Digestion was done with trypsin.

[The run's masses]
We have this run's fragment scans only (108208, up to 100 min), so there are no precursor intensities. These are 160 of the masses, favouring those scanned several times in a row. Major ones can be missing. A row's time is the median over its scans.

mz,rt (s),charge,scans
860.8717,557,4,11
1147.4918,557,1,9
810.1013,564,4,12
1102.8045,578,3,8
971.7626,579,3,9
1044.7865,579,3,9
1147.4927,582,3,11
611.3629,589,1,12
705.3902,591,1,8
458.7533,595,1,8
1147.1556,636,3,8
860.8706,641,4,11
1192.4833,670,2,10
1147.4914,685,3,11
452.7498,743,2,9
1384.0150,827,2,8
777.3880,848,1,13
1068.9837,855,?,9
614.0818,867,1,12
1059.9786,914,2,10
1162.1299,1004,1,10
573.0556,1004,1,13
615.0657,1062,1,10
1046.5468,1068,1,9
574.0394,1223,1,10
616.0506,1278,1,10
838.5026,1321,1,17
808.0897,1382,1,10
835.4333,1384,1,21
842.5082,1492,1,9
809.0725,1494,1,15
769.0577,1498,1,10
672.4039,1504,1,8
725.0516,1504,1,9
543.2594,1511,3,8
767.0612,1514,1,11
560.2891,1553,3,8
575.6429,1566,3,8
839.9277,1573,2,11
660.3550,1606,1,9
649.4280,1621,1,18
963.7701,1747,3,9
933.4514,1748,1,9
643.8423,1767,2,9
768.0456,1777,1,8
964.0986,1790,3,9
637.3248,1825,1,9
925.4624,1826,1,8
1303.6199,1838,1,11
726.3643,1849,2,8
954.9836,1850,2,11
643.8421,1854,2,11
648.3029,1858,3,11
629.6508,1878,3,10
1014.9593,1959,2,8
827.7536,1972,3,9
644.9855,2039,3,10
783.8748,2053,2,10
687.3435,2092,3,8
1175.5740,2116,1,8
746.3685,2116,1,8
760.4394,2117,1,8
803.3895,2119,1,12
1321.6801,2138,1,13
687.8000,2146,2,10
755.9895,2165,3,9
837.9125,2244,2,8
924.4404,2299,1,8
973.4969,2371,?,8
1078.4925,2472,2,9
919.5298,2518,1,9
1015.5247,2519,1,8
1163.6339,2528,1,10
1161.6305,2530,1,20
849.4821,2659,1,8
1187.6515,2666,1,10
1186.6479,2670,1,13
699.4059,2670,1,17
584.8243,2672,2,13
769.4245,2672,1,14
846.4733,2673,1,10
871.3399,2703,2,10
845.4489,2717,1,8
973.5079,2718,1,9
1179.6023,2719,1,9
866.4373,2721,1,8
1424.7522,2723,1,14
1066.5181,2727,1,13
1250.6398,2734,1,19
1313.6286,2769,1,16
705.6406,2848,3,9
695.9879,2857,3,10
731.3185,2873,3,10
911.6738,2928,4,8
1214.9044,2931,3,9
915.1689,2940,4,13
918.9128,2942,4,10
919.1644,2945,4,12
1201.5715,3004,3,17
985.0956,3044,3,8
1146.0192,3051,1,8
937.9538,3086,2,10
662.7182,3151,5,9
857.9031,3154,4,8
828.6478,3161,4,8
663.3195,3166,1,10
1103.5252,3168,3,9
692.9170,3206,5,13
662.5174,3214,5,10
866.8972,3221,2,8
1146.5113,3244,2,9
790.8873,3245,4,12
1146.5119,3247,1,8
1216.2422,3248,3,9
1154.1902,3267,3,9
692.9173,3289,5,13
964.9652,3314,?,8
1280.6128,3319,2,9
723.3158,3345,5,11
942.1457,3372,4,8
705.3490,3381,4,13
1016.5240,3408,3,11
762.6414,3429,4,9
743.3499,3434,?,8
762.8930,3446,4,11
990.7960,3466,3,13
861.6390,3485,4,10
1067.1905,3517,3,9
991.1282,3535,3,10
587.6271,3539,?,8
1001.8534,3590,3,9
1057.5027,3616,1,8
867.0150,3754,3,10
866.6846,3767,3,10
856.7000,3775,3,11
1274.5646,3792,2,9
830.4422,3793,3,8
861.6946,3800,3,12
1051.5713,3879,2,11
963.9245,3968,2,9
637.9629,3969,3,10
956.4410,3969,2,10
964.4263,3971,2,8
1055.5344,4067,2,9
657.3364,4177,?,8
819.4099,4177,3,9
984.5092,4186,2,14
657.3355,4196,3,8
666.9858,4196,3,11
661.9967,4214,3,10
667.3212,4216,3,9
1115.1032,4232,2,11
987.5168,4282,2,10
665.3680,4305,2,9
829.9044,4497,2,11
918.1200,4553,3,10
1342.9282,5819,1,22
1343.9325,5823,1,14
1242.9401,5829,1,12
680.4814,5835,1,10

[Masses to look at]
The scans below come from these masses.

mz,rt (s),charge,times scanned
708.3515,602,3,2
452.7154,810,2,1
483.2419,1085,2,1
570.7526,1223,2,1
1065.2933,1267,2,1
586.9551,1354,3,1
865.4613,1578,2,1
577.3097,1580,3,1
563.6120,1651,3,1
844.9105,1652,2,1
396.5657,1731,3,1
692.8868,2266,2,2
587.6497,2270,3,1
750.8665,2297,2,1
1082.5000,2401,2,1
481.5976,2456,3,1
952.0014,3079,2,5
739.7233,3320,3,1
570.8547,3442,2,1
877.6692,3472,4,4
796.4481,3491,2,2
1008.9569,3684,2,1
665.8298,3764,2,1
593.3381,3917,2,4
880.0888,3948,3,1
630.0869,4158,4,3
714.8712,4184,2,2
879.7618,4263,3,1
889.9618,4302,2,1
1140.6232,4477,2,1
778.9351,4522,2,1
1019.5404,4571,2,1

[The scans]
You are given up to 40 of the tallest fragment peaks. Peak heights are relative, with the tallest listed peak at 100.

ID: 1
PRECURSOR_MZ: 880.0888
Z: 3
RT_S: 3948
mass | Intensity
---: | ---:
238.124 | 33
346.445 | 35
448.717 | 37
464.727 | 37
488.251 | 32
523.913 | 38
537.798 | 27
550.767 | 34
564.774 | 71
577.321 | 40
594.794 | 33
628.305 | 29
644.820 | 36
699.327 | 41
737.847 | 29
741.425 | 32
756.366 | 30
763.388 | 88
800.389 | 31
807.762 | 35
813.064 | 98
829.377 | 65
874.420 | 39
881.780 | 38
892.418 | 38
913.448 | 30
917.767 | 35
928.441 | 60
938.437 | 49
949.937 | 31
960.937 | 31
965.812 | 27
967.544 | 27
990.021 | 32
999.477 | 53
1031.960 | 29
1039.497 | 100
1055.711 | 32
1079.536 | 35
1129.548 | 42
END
Candidates:
1. AYHEQLSVAEITN(deam)AAFEPASMMVK - 80%
Assigned peaks: 1039.497 is y9, 763.388 is y7, 564.774 is b10++, 829.377 is b7, 928.441 is b8, 999.477 is b9, 938.437 is b17++, 699.327 is y13++, 874.420 is precursor-NH3+++, 892.418 is y8, 464.727 is b8++, 800.389 is b15++, 756.366 is b14-NH3++

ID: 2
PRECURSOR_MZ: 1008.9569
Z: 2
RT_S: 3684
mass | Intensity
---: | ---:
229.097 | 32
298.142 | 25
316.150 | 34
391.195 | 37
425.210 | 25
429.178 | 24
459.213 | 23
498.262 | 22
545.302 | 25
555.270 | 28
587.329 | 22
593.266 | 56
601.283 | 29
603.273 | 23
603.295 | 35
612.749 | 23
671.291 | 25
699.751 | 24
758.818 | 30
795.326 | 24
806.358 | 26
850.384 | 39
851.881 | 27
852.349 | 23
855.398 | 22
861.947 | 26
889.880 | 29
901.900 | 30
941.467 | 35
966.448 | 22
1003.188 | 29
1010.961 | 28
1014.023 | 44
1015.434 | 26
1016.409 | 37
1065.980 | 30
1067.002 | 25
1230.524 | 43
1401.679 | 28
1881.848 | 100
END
Candidates:
1. DVTLN(deam)GSVSQMYQEMASR - 75%
Assigned peaks: 593.266 is y5, 1230.524 is y10, 316.150 is b3, 901.900 is y16++, 601.283 is b6, 1015.434 is y8, 298.142 is b3-H2O, 671.291 is b7-NH3

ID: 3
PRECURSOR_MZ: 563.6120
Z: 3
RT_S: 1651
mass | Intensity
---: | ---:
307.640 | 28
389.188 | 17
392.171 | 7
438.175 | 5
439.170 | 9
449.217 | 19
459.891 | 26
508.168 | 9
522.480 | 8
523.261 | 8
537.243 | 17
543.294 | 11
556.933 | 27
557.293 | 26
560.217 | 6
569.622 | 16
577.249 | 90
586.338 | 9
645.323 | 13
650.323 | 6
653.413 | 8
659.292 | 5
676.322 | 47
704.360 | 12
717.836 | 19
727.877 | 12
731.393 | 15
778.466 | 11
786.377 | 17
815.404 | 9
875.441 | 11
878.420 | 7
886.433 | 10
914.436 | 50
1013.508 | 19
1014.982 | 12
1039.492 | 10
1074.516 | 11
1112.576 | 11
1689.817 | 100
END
Candidates:
1. VN(deam)GQHIYTVVNAGC(cam)R - 95%
Assigned peaks: 577.249 is y5, 914.436 is b8, 676.322 is y6, 449.217 is b8-NH3++, 1013.508 is b9, 786.377 is y14-H2O++, 537.243 is b5, 645.323 is y11++, 1112.576 is b10, 1039.492 is y9, 392.171 is y3, 560.217 is y5-NH3, 650.323 is b6, 438.175 is internal-N(deam)GQH, 659.292 is y6-NH3

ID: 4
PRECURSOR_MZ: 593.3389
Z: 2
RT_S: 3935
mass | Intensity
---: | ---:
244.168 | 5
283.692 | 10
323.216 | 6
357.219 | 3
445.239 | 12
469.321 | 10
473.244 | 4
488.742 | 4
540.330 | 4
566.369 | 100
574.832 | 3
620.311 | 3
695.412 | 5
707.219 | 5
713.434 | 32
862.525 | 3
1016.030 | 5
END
Candidates: no confident match

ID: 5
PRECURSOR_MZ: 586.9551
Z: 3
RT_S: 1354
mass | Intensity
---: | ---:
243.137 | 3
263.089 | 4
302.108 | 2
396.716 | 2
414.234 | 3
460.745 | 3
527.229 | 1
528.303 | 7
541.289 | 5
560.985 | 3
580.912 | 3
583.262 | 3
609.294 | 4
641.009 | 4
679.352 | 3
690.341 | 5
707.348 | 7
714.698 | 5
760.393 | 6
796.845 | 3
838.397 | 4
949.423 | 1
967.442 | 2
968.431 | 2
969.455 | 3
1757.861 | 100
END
Candidates:
1. RQQQHLEMMSSLNR isolated at M+1 - 90%
Assigned peaks: 1757.861 is precursor, 707.348 is y6, 690.341 is y6-NH3, 541.289 is b4, 838.397 is y7, 609.294 is y10++, 460.745 is b7++, 583.262 is b9-NH3++, 967.442 is y8, 949.423 is y8-H2O

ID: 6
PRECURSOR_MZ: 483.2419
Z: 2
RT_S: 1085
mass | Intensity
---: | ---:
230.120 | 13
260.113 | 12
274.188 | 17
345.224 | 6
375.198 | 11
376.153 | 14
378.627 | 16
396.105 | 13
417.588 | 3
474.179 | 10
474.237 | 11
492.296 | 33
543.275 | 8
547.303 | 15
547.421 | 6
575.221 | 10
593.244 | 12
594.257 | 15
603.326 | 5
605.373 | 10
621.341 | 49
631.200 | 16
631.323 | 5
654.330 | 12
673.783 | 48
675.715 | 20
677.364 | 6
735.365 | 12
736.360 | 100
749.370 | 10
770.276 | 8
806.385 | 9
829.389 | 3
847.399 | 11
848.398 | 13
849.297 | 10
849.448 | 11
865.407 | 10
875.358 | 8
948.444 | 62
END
Candidates:
1. TQDEFAVR - 99%
Assigned peaks: 736.360 is y6, 621.341 is y5, 492.296 is y4, 274.188 is y2, 847.399 is y7-NH3, 474.237 is precursor-H2O++, 474.179 is b4, 345.224 is y3, 603.326 is y5-H2O

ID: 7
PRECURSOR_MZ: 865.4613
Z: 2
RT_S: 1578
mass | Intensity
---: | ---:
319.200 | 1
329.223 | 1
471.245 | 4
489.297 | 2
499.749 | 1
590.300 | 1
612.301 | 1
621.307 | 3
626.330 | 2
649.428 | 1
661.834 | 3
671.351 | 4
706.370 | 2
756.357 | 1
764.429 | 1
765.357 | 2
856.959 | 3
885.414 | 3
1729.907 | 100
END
Candidates:
1. AEAEAARGELAATVAATK - 90%
Assigned peaks: 1729.907 is precursor, 661.834 is b14-H2O++, 621.307 is b13++, 885.414 is b9, 856.959 is precursor-NH3++, 489.297 is y5, 706.370 is b15++, 319.200 is y3, 756.357 is b8, 499.749 is b10++, 612.301 is b13-H2O++

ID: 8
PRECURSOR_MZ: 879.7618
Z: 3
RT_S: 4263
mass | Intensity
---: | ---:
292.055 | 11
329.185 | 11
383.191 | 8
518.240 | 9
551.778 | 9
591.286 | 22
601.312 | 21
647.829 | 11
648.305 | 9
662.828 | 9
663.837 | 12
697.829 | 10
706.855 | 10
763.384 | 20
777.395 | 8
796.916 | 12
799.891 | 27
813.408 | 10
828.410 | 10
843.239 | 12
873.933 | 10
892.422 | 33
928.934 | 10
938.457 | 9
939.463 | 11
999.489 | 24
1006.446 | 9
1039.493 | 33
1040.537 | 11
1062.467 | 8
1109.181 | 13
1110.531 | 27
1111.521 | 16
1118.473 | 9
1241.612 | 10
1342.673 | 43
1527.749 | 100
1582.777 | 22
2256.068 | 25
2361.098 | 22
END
Candidates:
1. AYHEQLSVAEITNAAFEPASMMVK - 90%
Assigned peaks: 1527.749 is b14, 1342.673 is b12, 892.422 is y8, 1039.493 is y9, 799.891 is b15++, 1110.531 is y10, 999.489 is b9, 591.286 is y11++, 763.384 is y7, 939.463 is y18-H2O++, 928.934 is b17-H2O++, 1241.612 is b11, 648.305 is y12++, 662.828 is b12-H2O++

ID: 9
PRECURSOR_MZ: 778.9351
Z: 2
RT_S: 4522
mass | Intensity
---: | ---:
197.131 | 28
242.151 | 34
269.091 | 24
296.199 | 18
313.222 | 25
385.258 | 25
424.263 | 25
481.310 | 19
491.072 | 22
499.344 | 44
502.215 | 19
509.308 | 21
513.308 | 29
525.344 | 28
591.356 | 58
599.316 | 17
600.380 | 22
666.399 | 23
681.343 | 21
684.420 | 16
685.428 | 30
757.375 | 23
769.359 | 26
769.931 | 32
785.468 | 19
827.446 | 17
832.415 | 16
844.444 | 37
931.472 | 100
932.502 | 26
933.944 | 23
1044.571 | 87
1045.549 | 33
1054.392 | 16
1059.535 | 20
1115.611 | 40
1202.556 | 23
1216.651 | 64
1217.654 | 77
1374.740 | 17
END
Candidates:
1. LAGVTALSC(cam)WLPLR - 99%
Assigned peaks: 931.472 is y7, 1044.571 is y8, 1217.654 is y10 13C, 1216.651 is y10, 1115.611 is y9, 844.444 is y6, 242.151 is b3, 769.931 is precursor-H2O++, 513.308 is b6, 424.263 is b5-H2O, 385.258 is y3, 1059.535 is b10, 481.310 is y4-NH3, 684.420 is y5

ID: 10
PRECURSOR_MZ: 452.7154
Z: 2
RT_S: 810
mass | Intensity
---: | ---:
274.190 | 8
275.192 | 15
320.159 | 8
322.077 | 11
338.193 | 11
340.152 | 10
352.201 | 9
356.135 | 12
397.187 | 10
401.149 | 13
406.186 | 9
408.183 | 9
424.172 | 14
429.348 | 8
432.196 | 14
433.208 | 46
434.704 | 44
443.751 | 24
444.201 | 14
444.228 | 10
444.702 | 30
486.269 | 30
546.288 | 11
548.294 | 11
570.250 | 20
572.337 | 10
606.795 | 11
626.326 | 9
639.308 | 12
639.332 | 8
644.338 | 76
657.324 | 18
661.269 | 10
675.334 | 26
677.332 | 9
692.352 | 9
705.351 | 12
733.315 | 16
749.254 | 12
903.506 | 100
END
Candidates:
1. EMGTPDVR - 65%
Assigned peaks: 644.338 is y6, 486.269 is y4, 444.201 is precursor-NH3++, 401.149 is b4-H2O, 626.326 is y6-H2O, 274.190 is y2

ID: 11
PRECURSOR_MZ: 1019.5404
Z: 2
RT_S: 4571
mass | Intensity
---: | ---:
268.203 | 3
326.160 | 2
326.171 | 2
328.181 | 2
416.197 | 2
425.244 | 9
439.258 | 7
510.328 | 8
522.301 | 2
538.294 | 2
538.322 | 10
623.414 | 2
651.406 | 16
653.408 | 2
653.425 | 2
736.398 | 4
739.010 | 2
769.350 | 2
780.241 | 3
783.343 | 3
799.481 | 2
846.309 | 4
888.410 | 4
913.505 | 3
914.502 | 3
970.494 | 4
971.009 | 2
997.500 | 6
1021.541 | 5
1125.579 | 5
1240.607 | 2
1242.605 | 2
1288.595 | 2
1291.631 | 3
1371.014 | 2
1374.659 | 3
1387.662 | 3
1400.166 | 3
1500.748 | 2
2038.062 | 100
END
Candidates:
1. VPVEIIFDQGFGDVFVTR - 90%
Assigned peaks: 2038.062 is precursor, 651.406 is b6, 538.322 is b5, 425.244 is b4, 510.328 is a5, 439.258 is internal-PVEI, 997.500 is y9, 1125.579 is y10, 736.398 is y6, 914.502 is b8 13C, 1387.662 is y12, 913.505 is b8, 268.203 is a3, 623.414 is a6, 326.171 is internal-PVE, 1240.607 is y11, 522.301 is y4, 1500.748 is y13

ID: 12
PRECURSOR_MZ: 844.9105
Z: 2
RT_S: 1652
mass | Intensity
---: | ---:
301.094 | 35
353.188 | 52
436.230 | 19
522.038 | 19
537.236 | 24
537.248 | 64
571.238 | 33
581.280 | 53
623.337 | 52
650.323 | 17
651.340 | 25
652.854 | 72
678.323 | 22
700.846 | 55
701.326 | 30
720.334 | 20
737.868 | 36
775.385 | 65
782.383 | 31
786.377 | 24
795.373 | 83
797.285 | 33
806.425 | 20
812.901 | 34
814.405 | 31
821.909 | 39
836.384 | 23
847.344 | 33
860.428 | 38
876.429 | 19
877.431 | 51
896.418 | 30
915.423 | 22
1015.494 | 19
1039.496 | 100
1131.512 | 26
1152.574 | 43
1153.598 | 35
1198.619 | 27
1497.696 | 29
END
Same neutral mass as scan 3, in a different charge state and at about the same time. Recurring here: that scan's b5, b6 and y9.
Candidates:
1. VN(deam)GQHIYTVVNAGC(cam)R - 90%
Assigned peaks: 1039.496 is y9, 795.373 is y14++, 775.385 is y7, 700.846 is y12-NH3++, 1152.574 is y10, 737.868 is y13++, 896.418 is b8-H2O, 786.377 is y14-H2O++, 537.236 is b5, 836.384 is precursor-NH3++, 436.230 is internal-GQHI, 876.429 is y8, 650.323 is b6

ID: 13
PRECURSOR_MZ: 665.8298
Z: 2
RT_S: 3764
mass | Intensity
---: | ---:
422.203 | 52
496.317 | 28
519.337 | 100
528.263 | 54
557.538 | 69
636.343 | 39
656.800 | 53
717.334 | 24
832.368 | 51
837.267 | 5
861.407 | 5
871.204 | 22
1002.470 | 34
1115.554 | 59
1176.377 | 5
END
Candidates:
1. SQLGLDMFTYR - 90%
Assigned peaks: 1115.554 is y9, 422.203 is y3-NH3, 832.368 is y6, 1002.470 is y8, 717.334 is y5

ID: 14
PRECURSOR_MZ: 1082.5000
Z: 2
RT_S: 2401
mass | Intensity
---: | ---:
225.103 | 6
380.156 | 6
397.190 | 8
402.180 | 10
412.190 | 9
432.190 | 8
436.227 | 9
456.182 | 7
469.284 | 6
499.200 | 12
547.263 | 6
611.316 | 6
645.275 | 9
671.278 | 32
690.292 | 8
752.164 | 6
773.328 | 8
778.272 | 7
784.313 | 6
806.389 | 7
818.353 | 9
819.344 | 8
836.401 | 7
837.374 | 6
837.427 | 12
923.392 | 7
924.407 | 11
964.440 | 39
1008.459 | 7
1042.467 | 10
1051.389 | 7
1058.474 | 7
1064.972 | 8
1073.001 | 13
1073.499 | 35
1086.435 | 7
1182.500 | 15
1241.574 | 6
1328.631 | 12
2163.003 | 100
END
Candidates:
1. FGGQGNQFSYIQSGC(cam)QSGIK isolated at M+1 - 25%
2. FGGQGNQFSYIQSGC(cam)Q(deam)SGIK - 10%
3. FGGQGNQFSYIQ(deam)SGC(cam)QSGIK - 5%
Assigned peaks (best match): 2163.003 is precursor, 964.440 is y9, 1073.499 is precursor-NH3++, 671.278 is b7-H2O, 1182.500 is b11-NH3, 1073.001 is precursor-H2O++, 818.353 is b8-H2O, 819.344 is b8-NH3, 1008.459 is y19++, 836.401 is y8, 923.392 is b9

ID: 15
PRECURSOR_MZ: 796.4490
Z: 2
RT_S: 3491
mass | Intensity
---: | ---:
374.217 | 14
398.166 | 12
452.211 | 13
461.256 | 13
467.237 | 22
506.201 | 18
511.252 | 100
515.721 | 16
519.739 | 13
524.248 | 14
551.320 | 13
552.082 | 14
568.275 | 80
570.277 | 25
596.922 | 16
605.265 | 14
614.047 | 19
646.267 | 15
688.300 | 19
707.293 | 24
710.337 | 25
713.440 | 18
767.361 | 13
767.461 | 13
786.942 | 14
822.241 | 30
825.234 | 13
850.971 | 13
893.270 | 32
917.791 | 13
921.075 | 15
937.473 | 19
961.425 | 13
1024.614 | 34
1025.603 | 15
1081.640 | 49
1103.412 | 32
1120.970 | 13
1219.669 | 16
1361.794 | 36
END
Candidates:
1. GGDPALGPSALVLAPTR - 90%
Assigned peaks: 511.252 is b6, 568.275 is b7, 1081.640 is y11, 1024.614 is y10, 1219.669 is b14, 398.166 is b5

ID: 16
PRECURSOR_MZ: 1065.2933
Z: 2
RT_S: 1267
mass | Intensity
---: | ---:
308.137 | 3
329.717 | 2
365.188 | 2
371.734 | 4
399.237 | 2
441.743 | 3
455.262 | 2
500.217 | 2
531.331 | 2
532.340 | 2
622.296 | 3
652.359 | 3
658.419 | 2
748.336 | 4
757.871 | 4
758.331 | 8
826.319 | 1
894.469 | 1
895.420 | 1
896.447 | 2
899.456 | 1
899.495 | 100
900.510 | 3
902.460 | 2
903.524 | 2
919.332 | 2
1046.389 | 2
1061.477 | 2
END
Candidates: not identified

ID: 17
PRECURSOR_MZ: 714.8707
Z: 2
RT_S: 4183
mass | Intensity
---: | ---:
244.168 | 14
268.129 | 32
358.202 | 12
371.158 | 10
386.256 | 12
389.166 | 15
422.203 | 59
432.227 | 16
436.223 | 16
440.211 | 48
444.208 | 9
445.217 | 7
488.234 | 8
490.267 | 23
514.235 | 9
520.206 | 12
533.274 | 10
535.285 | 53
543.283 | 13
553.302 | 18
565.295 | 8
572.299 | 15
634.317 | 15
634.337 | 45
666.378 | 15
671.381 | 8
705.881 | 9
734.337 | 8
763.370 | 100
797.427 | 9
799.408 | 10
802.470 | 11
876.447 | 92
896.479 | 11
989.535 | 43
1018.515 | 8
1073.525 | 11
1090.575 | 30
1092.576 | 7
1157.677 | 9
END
Candidates:
1. (pyro)-QGVATLLETTGMPK - 99%
Assigned peaks: 763.370 is y7, 876.447 is y8, 422.203 is b5-H2O, 535.285 is b6-H2O, 440.211 is b5, 989.535 is y9, 268.129 is b3, 1090.575 is y10, 553.302 is b6, 432.227 is y4, 572.299 is y11-H2O++, 634.317 is y6, 389.166 is internal-ETTG, 666.378 is b7, 244.168 is y2, 896.479 is b9, 533.274 is y5, 705.881 is precursor-H2O++

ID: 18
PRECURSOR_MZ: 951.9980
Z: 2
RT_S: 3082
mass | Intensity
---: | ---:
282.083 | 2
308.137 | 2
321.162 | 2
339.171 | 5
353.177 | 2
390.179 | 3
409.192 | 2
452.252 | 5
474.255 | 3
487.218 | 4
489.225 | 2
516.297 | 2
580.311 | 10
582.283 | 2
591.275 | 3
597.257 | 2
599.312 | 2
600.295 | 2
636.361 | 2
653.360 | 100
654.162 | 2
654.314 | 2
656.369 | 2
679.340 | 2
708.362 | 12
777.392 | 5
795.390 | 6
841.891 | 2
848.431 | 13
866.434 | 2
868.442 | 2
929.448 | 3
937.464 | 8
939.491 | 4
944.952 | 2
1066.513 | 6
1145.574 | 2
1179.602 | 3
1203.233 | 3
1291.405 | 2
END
Candidates:
1. AAAEAPAAAAAAASKDEAKSK isolated at M+3 - 35%
Assigned peaks: 848.431 is b11-H2O, 580.311 is y12-NH3++, 937.464 is b12, 795.390 is b10, 777.392 is b10-H2O, 868.442 is b20-H2O++, 582.283 is b7, 866.434 is b11

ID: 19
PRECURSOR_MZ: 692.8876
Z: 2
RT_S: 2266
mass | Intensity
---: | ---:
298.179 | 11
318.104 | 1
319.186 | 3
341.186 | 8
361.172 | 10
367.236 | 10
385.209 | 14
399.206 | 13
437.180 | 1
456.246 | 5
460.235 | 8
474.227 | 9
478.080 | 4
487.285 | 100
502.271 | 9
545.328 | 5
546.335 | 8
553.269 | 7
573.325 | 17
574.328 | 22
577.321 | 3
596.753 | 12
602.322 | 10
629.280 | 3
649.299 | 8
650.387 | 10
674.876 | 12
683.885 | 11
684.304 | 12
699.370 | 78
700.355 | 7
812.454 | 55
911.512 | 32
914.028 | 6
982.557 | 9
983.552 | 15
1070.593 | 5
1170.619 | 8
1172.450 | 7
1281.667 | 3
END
Candidates:
1. LTTSAVLPDPATAK - 99%
Assigned peaks: 487.285 is y5, 699.370 is y7, 812.454 is y8, 911.512 is y9, 573.325 is b6, 385.209 is b4-H2O, 298.179 is b3-H2O, 683.885 is precursor-H2O++, 361.172 is internal-TTSA, 602.322 is y6, 982.557 is y10, 1170.619 is y12, 341.186 is y7-H2O++, 456.246 is b5-H2O, 545.328 is a6

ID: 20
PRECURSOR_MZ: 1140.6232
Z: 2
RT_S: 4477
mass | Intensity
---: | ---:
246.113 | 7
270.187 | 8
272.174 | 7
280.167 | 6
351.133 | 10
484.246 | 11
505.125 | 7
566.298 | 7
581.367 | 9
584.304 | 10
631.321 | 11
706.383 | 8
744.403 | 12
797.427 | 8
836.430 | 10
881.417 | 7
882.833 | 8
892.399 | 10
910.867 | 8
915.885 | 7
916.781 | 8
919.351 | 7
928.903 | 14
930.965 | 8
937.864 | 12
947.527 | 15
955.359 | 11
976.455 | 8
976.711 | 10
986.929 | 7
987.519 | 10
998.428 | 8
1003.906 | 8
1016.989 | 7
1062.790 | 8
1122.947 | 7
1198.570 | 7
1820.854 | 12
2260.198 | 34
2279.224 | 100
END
Candidates:
1. TGVEPQAIGDIVIGSVLGPSSQR - 60%
Assigned peaks: 947.527 is y19++, 744.403 is y7, 484.246 is b5, 631.321 is y6, 987.519 is y10, 836.430 is b9-NH3

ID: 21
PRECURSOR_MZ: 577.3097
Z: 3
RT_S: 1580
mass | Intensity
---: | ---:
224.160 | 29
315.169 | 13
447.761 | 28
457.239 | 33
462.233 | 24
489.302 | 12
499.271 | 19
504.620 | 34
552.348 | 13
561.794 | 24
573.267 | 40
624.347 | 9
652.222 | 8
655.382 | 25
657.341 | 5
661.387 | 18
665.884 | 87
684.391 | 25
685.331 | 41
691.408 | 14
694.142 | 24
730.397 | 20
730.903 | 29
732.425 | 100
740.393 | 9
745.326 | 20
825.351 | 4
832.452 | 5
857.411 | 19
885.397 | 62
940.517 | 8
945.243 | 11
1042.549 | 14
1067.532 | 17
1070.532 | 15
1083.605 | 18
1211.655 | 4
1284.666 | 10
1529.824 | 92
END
Candidates:
1. AEAEAARGELAATVAATK - 90%
Assigned peaks: 732.425 is y8, 1529.824 is y16, 885.397 is b9, 857.411 is a9, 661.387 is y7, 489.302 is y5

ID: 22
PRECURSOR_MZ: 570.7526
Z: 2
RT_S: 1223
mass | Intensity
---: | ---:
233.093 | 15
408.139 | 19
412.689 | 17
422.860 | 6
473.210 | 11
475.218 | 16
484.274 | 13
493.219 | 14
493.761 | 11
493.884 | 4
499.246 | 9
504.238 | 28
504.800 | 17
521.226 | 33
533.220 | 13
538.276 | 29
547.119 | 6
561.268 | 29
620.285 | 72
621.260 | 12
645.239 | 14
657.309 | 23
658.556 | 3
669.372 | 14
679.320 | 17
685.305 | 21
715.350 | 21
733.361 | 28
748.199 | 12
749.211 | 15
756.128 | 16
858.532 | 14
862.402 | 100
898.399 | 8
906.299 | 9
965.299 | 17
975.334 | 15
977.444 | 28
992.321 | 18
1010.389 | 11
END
Candidates:
1. YDEIANEMR - 98%
Assigned peaks: 862.402 is y7, 620.285 is y5, 521.226 is b4, 733.361 is y6, 977.444 is y8, 715.350 is y6-H2O, 408.139 is b3

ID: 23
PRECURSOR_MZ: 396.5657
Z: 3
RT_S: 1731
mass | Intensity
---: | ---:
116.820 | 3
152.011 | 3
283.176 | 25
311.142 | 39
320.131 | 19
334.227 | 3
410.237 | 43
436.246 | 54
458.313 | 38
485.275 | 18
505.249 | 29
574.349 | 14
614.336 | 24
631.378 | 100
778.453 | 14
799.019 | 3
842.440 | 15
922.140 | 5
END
Candidates:
1. PAAVAFGDIAKK - 90%
Assigned peaks: 631.378 is y6, 410.237 is b5, 614.336 is b7, 842.440 is b9, 574.349 is y5, 778.453 is y7

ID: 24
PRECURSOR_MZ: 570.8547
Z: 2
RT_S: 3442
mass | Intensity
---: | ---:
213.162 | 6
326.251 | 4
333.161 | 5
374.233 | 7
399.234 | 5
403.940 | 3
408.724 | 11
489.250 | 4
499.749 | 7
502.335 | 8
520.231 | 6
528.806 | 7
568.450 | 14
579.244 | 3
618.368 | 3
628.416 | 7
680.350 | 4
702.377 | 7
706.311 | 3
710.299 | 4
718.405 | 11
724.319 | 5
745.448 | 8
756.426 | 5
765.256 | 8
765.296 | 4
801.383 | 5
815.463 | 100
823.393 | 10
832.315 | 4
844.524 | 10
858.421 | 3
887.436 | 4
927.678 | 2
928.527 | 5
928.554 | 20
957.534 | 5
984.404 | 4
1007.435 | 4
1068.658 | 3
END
Candidates:
1. LVLPTN(deam)TLIR - 70%
Assigned peaks: 815.463 is y7, 928.554 is y8, 718.405 is y6, 502.335 is y4, 213.162 is b2, 399.234 is y7-H2O++

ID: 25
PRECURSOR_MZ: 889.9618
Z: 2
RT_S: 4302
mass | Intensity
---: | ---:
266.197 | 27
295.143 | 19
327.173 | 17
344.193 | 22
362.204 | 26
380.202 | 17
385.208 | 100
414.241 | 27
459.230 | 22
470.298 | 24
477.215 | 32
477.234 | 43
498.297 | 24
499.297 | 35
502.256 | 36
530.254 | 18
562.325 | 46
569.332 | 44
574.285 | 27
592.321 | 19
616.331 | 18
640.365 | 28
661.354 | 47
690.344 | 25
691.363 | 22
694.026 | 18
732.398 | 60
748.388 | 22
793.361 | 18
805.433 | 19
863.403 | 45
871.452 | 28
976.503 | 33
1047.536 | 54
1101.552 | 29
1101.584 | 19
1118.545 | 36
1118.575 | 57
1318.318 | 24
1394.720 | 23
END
Candidates:
1. AALELYAALDSALDQKS - 99%
Assigned peaks: 385.208 is b4, 732.398 is b7, 1118.575 is b11, 1047.536 is y10, 661.354 is b6, 863.403 is y8, 477.234 is y4, 976.503 is y9, 1101.552 is y11-NH3, 362.204 is y3, 470.298 is a5, 498.297 is b5, 1394.720 is y13, 344.193 is y3-H2O, 748.388 is y7

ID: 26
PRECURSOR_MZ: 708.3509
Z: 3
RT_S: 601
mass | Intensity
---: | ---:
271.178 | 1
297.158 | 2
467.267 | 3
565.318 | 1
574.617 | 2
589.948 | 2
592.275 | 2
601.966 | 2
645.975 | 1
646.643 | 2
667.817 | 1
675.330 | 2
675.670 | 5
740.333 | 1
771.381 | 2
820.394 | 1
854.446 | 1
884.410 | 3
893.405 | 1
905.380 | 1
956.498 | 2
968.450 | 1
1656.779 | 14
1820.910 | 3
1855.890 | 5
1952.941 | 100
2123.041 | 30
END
Candidates:
1. AVAPQDIGFGGAGSRSDPHQR - 60%
Assigned peaks: 1952.941 is y19, 2123.041 is precursor, 1656.779 is y16, 467.267 is b5, 884.410 is y17-NH3++, 297.158 is internal-APQ, 771.381 is y15++, 956.498 is b10, 968.450 is y19-NH3++, 820.394 is y16-NH3++

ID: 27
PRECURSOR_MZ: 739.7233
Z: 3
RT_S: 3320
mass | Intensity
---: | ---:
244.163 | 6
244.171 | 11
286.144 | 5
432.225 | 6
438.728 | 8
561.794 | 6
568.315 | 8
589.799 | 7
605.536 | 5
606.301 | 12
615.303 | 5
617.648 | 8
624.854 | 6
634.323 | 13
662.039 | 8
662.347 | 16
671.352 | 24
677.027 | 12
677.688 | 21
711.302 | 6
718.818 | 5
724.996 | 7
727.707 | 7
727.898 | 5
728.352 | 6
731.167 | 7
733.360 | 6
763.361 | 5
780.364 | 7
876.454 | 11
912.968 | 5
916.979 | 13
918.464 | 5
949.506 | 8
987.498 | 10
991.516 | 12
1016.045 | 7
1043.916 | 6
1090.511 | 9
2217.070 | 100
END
Compared with scan 17, this peptide measures about 788.42 Da heavier. Recurring here: scan 17's y2, y4, y6, y7 and y8.
Candidates:
1. STPVSDGKQGVATLLETTGMPK - 90%
Assigned peaks: 671.352 is b14++, 662.347 is b14-H2O++, 634.323 is y6, 916.979 is y18++, 677.027 is y20+++, 606.301 is b13-NH3++, 876.454 is y8, 987.498 is b20++, 438.728 is y8++, 244.163 is y2, 432.225 is y4, 912.968 is b19-H2O++, 727.898 is b15++, 286.144 is b3, 763.361 is y7

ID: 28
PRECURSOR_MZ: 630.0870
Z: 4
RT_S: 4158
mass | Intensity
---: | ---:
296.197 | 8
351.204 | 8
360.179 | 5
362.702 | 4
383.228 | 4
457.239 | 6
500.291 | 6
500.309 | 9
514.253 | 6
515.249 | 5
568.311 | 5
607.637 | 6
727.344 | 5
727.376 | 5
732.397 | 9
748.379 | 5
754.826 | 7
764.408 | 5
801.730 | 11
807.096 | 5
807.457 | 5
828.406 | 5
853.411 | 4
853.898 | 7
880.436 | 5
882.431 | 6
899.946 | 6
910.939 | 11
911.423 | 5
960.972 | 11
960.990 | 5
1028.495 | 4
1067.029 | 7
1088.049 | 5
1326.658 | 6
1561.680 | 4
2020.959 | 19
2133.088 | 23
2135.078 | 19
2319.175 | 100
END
Candidates:
1. VVSVLTVLHQDWLN(deam)GKEYKC(cam)K - 35%
Assigned peaks: 2319.175 is y19, 2133.088 is y17, 1067.029 is y17++, 853.898 is y13++, 1326.658 is y10, 514.253 is y8++, 727.344 is y5

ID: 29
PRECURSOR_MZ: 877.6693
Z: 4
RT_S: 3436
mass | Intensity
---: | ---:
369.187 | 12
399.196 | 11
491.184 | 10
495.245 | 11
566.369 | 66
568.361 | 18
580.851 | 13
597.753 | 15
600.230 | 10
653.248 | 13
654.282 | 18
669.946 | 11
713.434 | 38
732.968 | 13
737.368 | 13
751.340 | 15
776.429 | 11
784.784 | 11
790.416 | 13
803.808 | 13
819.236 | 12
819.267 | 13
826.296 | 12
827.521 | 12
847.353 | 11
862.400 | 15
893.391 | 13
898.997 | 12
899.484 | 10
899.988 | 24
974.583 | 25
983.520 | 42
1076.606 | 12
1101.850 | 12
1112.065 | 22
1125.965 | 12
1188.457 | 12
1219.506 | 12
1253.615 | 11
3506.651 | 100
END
Candidates:
1. IVPRN(deam)C(cam)GGDC(cam)KPC(cam)IC(cam)TGSEVSSVFIFPPKPK - 25%
2. IVPRNC(cam)GGDC(cam)KPC(cam)IC(cam)TGSEVSSVFIFPPKPK isolated at M+1 - 15%
Assigned peaks (best match): 566.369 is y5, 713.434 is y6

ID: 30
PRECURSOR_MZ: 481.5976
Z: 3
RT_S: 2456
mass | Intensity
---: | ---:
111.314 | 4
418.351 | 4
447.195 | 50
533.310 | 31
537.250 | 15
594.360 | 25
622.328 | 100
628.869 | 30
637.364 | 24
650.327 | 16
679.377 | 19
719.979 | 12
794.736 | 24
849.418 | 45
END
Candidates:
1. AKPPSLQAIMSGSR - 90%
Assigned peaks: 622.328 is y12++, 849.418 is y8, 594.360 is b6, 650.327 is y6, 537.250 is y5

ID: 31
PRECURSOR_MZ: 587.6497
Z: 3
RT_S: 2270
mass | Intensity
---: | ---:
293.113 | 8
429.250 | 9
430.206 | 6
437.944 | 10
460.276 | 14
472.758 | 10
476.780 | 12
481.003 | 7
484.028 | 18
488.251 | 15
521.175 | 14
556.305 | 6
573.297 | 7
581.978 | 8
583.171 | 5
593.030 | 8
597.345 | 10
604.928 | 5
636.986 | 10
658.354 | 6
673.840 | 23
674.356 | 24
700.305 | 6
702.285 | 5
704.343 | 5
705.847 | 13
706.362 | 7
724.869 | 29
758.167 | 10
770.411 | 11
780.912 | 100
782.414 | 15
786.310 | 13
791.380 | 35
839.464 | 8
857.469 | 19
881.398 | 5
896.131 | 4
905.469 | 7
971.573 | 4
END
Candidates:
1. SLLTGKGEALSEDELAK - 90%
Assigned peaks: 780.912 is y15++, 791.380 is y7, 673.840 is y13++, 857.469 is b9, 488.251 is y9++, 460.276 is y4, 839.464 is b9-H2O, 704.343 is y6

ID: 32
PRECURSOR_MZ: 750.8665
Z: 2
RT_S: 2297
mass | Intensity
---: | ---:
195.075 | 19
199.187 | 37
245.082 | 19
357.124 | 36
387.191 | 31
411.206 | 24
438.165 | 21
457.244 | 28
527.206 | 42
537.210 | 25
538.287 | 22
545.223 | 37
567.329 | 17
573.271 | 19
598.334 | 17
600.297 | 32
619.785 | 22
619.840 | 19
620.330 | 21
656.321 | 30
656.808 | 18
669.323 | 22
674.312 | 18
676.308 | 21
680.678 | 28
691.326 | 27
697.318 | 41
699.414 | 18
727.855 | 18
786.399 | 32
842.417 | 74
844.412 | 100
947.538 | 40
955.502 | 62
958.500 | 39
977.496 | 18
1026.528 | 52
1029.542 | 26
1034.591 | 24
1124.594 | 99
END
Candidates: no confident match

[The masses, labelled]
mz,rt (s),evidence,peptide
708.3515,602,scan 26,AVAPQDIGFGGAGSRSDPHQR (uncertain)
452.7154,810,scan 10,EMGTPDVR (uncertain)
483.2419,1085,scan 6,TQDEFAVR
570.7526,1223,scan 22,YDEIANEMR
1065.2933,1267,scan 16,unknown
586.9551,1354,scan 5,RQQQHLEMMSSLNR isolated at M+1
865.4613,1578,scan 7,AEAEAARGELAATVAATK
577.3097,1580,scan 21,AEAEAARGELAATVAATK
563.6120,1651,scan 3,VN(deam)GQHIYTVVNAGC(cam)R
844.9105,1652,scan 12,VN(deam)GQHIYTVVNAGC(cam)R
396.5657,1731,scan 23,PAAVAFGDIAKK
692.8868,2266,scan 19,LTTSAVLPDPATAK
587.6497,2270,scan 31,SLLTGKGEALSEDELAK
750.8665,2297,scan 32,unknown
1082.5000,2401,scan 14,FGGQGNQFSYIQSGC(cam)QSGIK isolated at M+1 (only a guess)
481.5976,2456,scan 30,AKPPSLQAIMSGSR
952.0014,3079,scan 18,AAAEAPAAAAAAASKDEAKSK isolated at M+3 (only a guess)
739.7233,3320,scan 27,STPVSDGKQGVATLLETTGMPK
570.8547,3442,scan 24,LVLPTN(deam)TLIR (uncertain)
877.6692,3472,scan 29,IVPRN(deam)C(cam)GGDC(cam)KPC(cam)IC(cam)TGSEVSSVFIFPPKPK (only a guess)
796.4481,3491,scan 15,GGDPALGPSALVLAPTR
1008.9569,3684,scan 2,DVTLN(deam)GSVSQMYQEMASR (uncertain)
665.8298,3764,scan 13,SQLGLDMFTYR
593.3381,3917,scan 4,unknown
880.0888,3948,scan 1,AYHEQLSVAEITN(deam)AAFEPASMMVK (uncertain)
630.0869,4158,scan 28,VVSVLTVLHQDWLN(deam)GKEYKC(cam)K (only a guess)
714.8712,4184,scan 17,(pyro)-QGVATLLETTGMPK
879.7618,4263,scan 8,AYHEQLSVAEITNAAFEPASMMVK
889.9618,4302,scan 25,AALELYAALDSALDQKS
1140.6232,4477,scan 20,TGVEPQAIGDIVIGSVLGPSSQR (uncertain)
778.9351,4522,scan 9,LAGVTALSC(cam)WLPLR
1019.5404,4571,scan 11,VPVEIIFDQGFGDVFVTR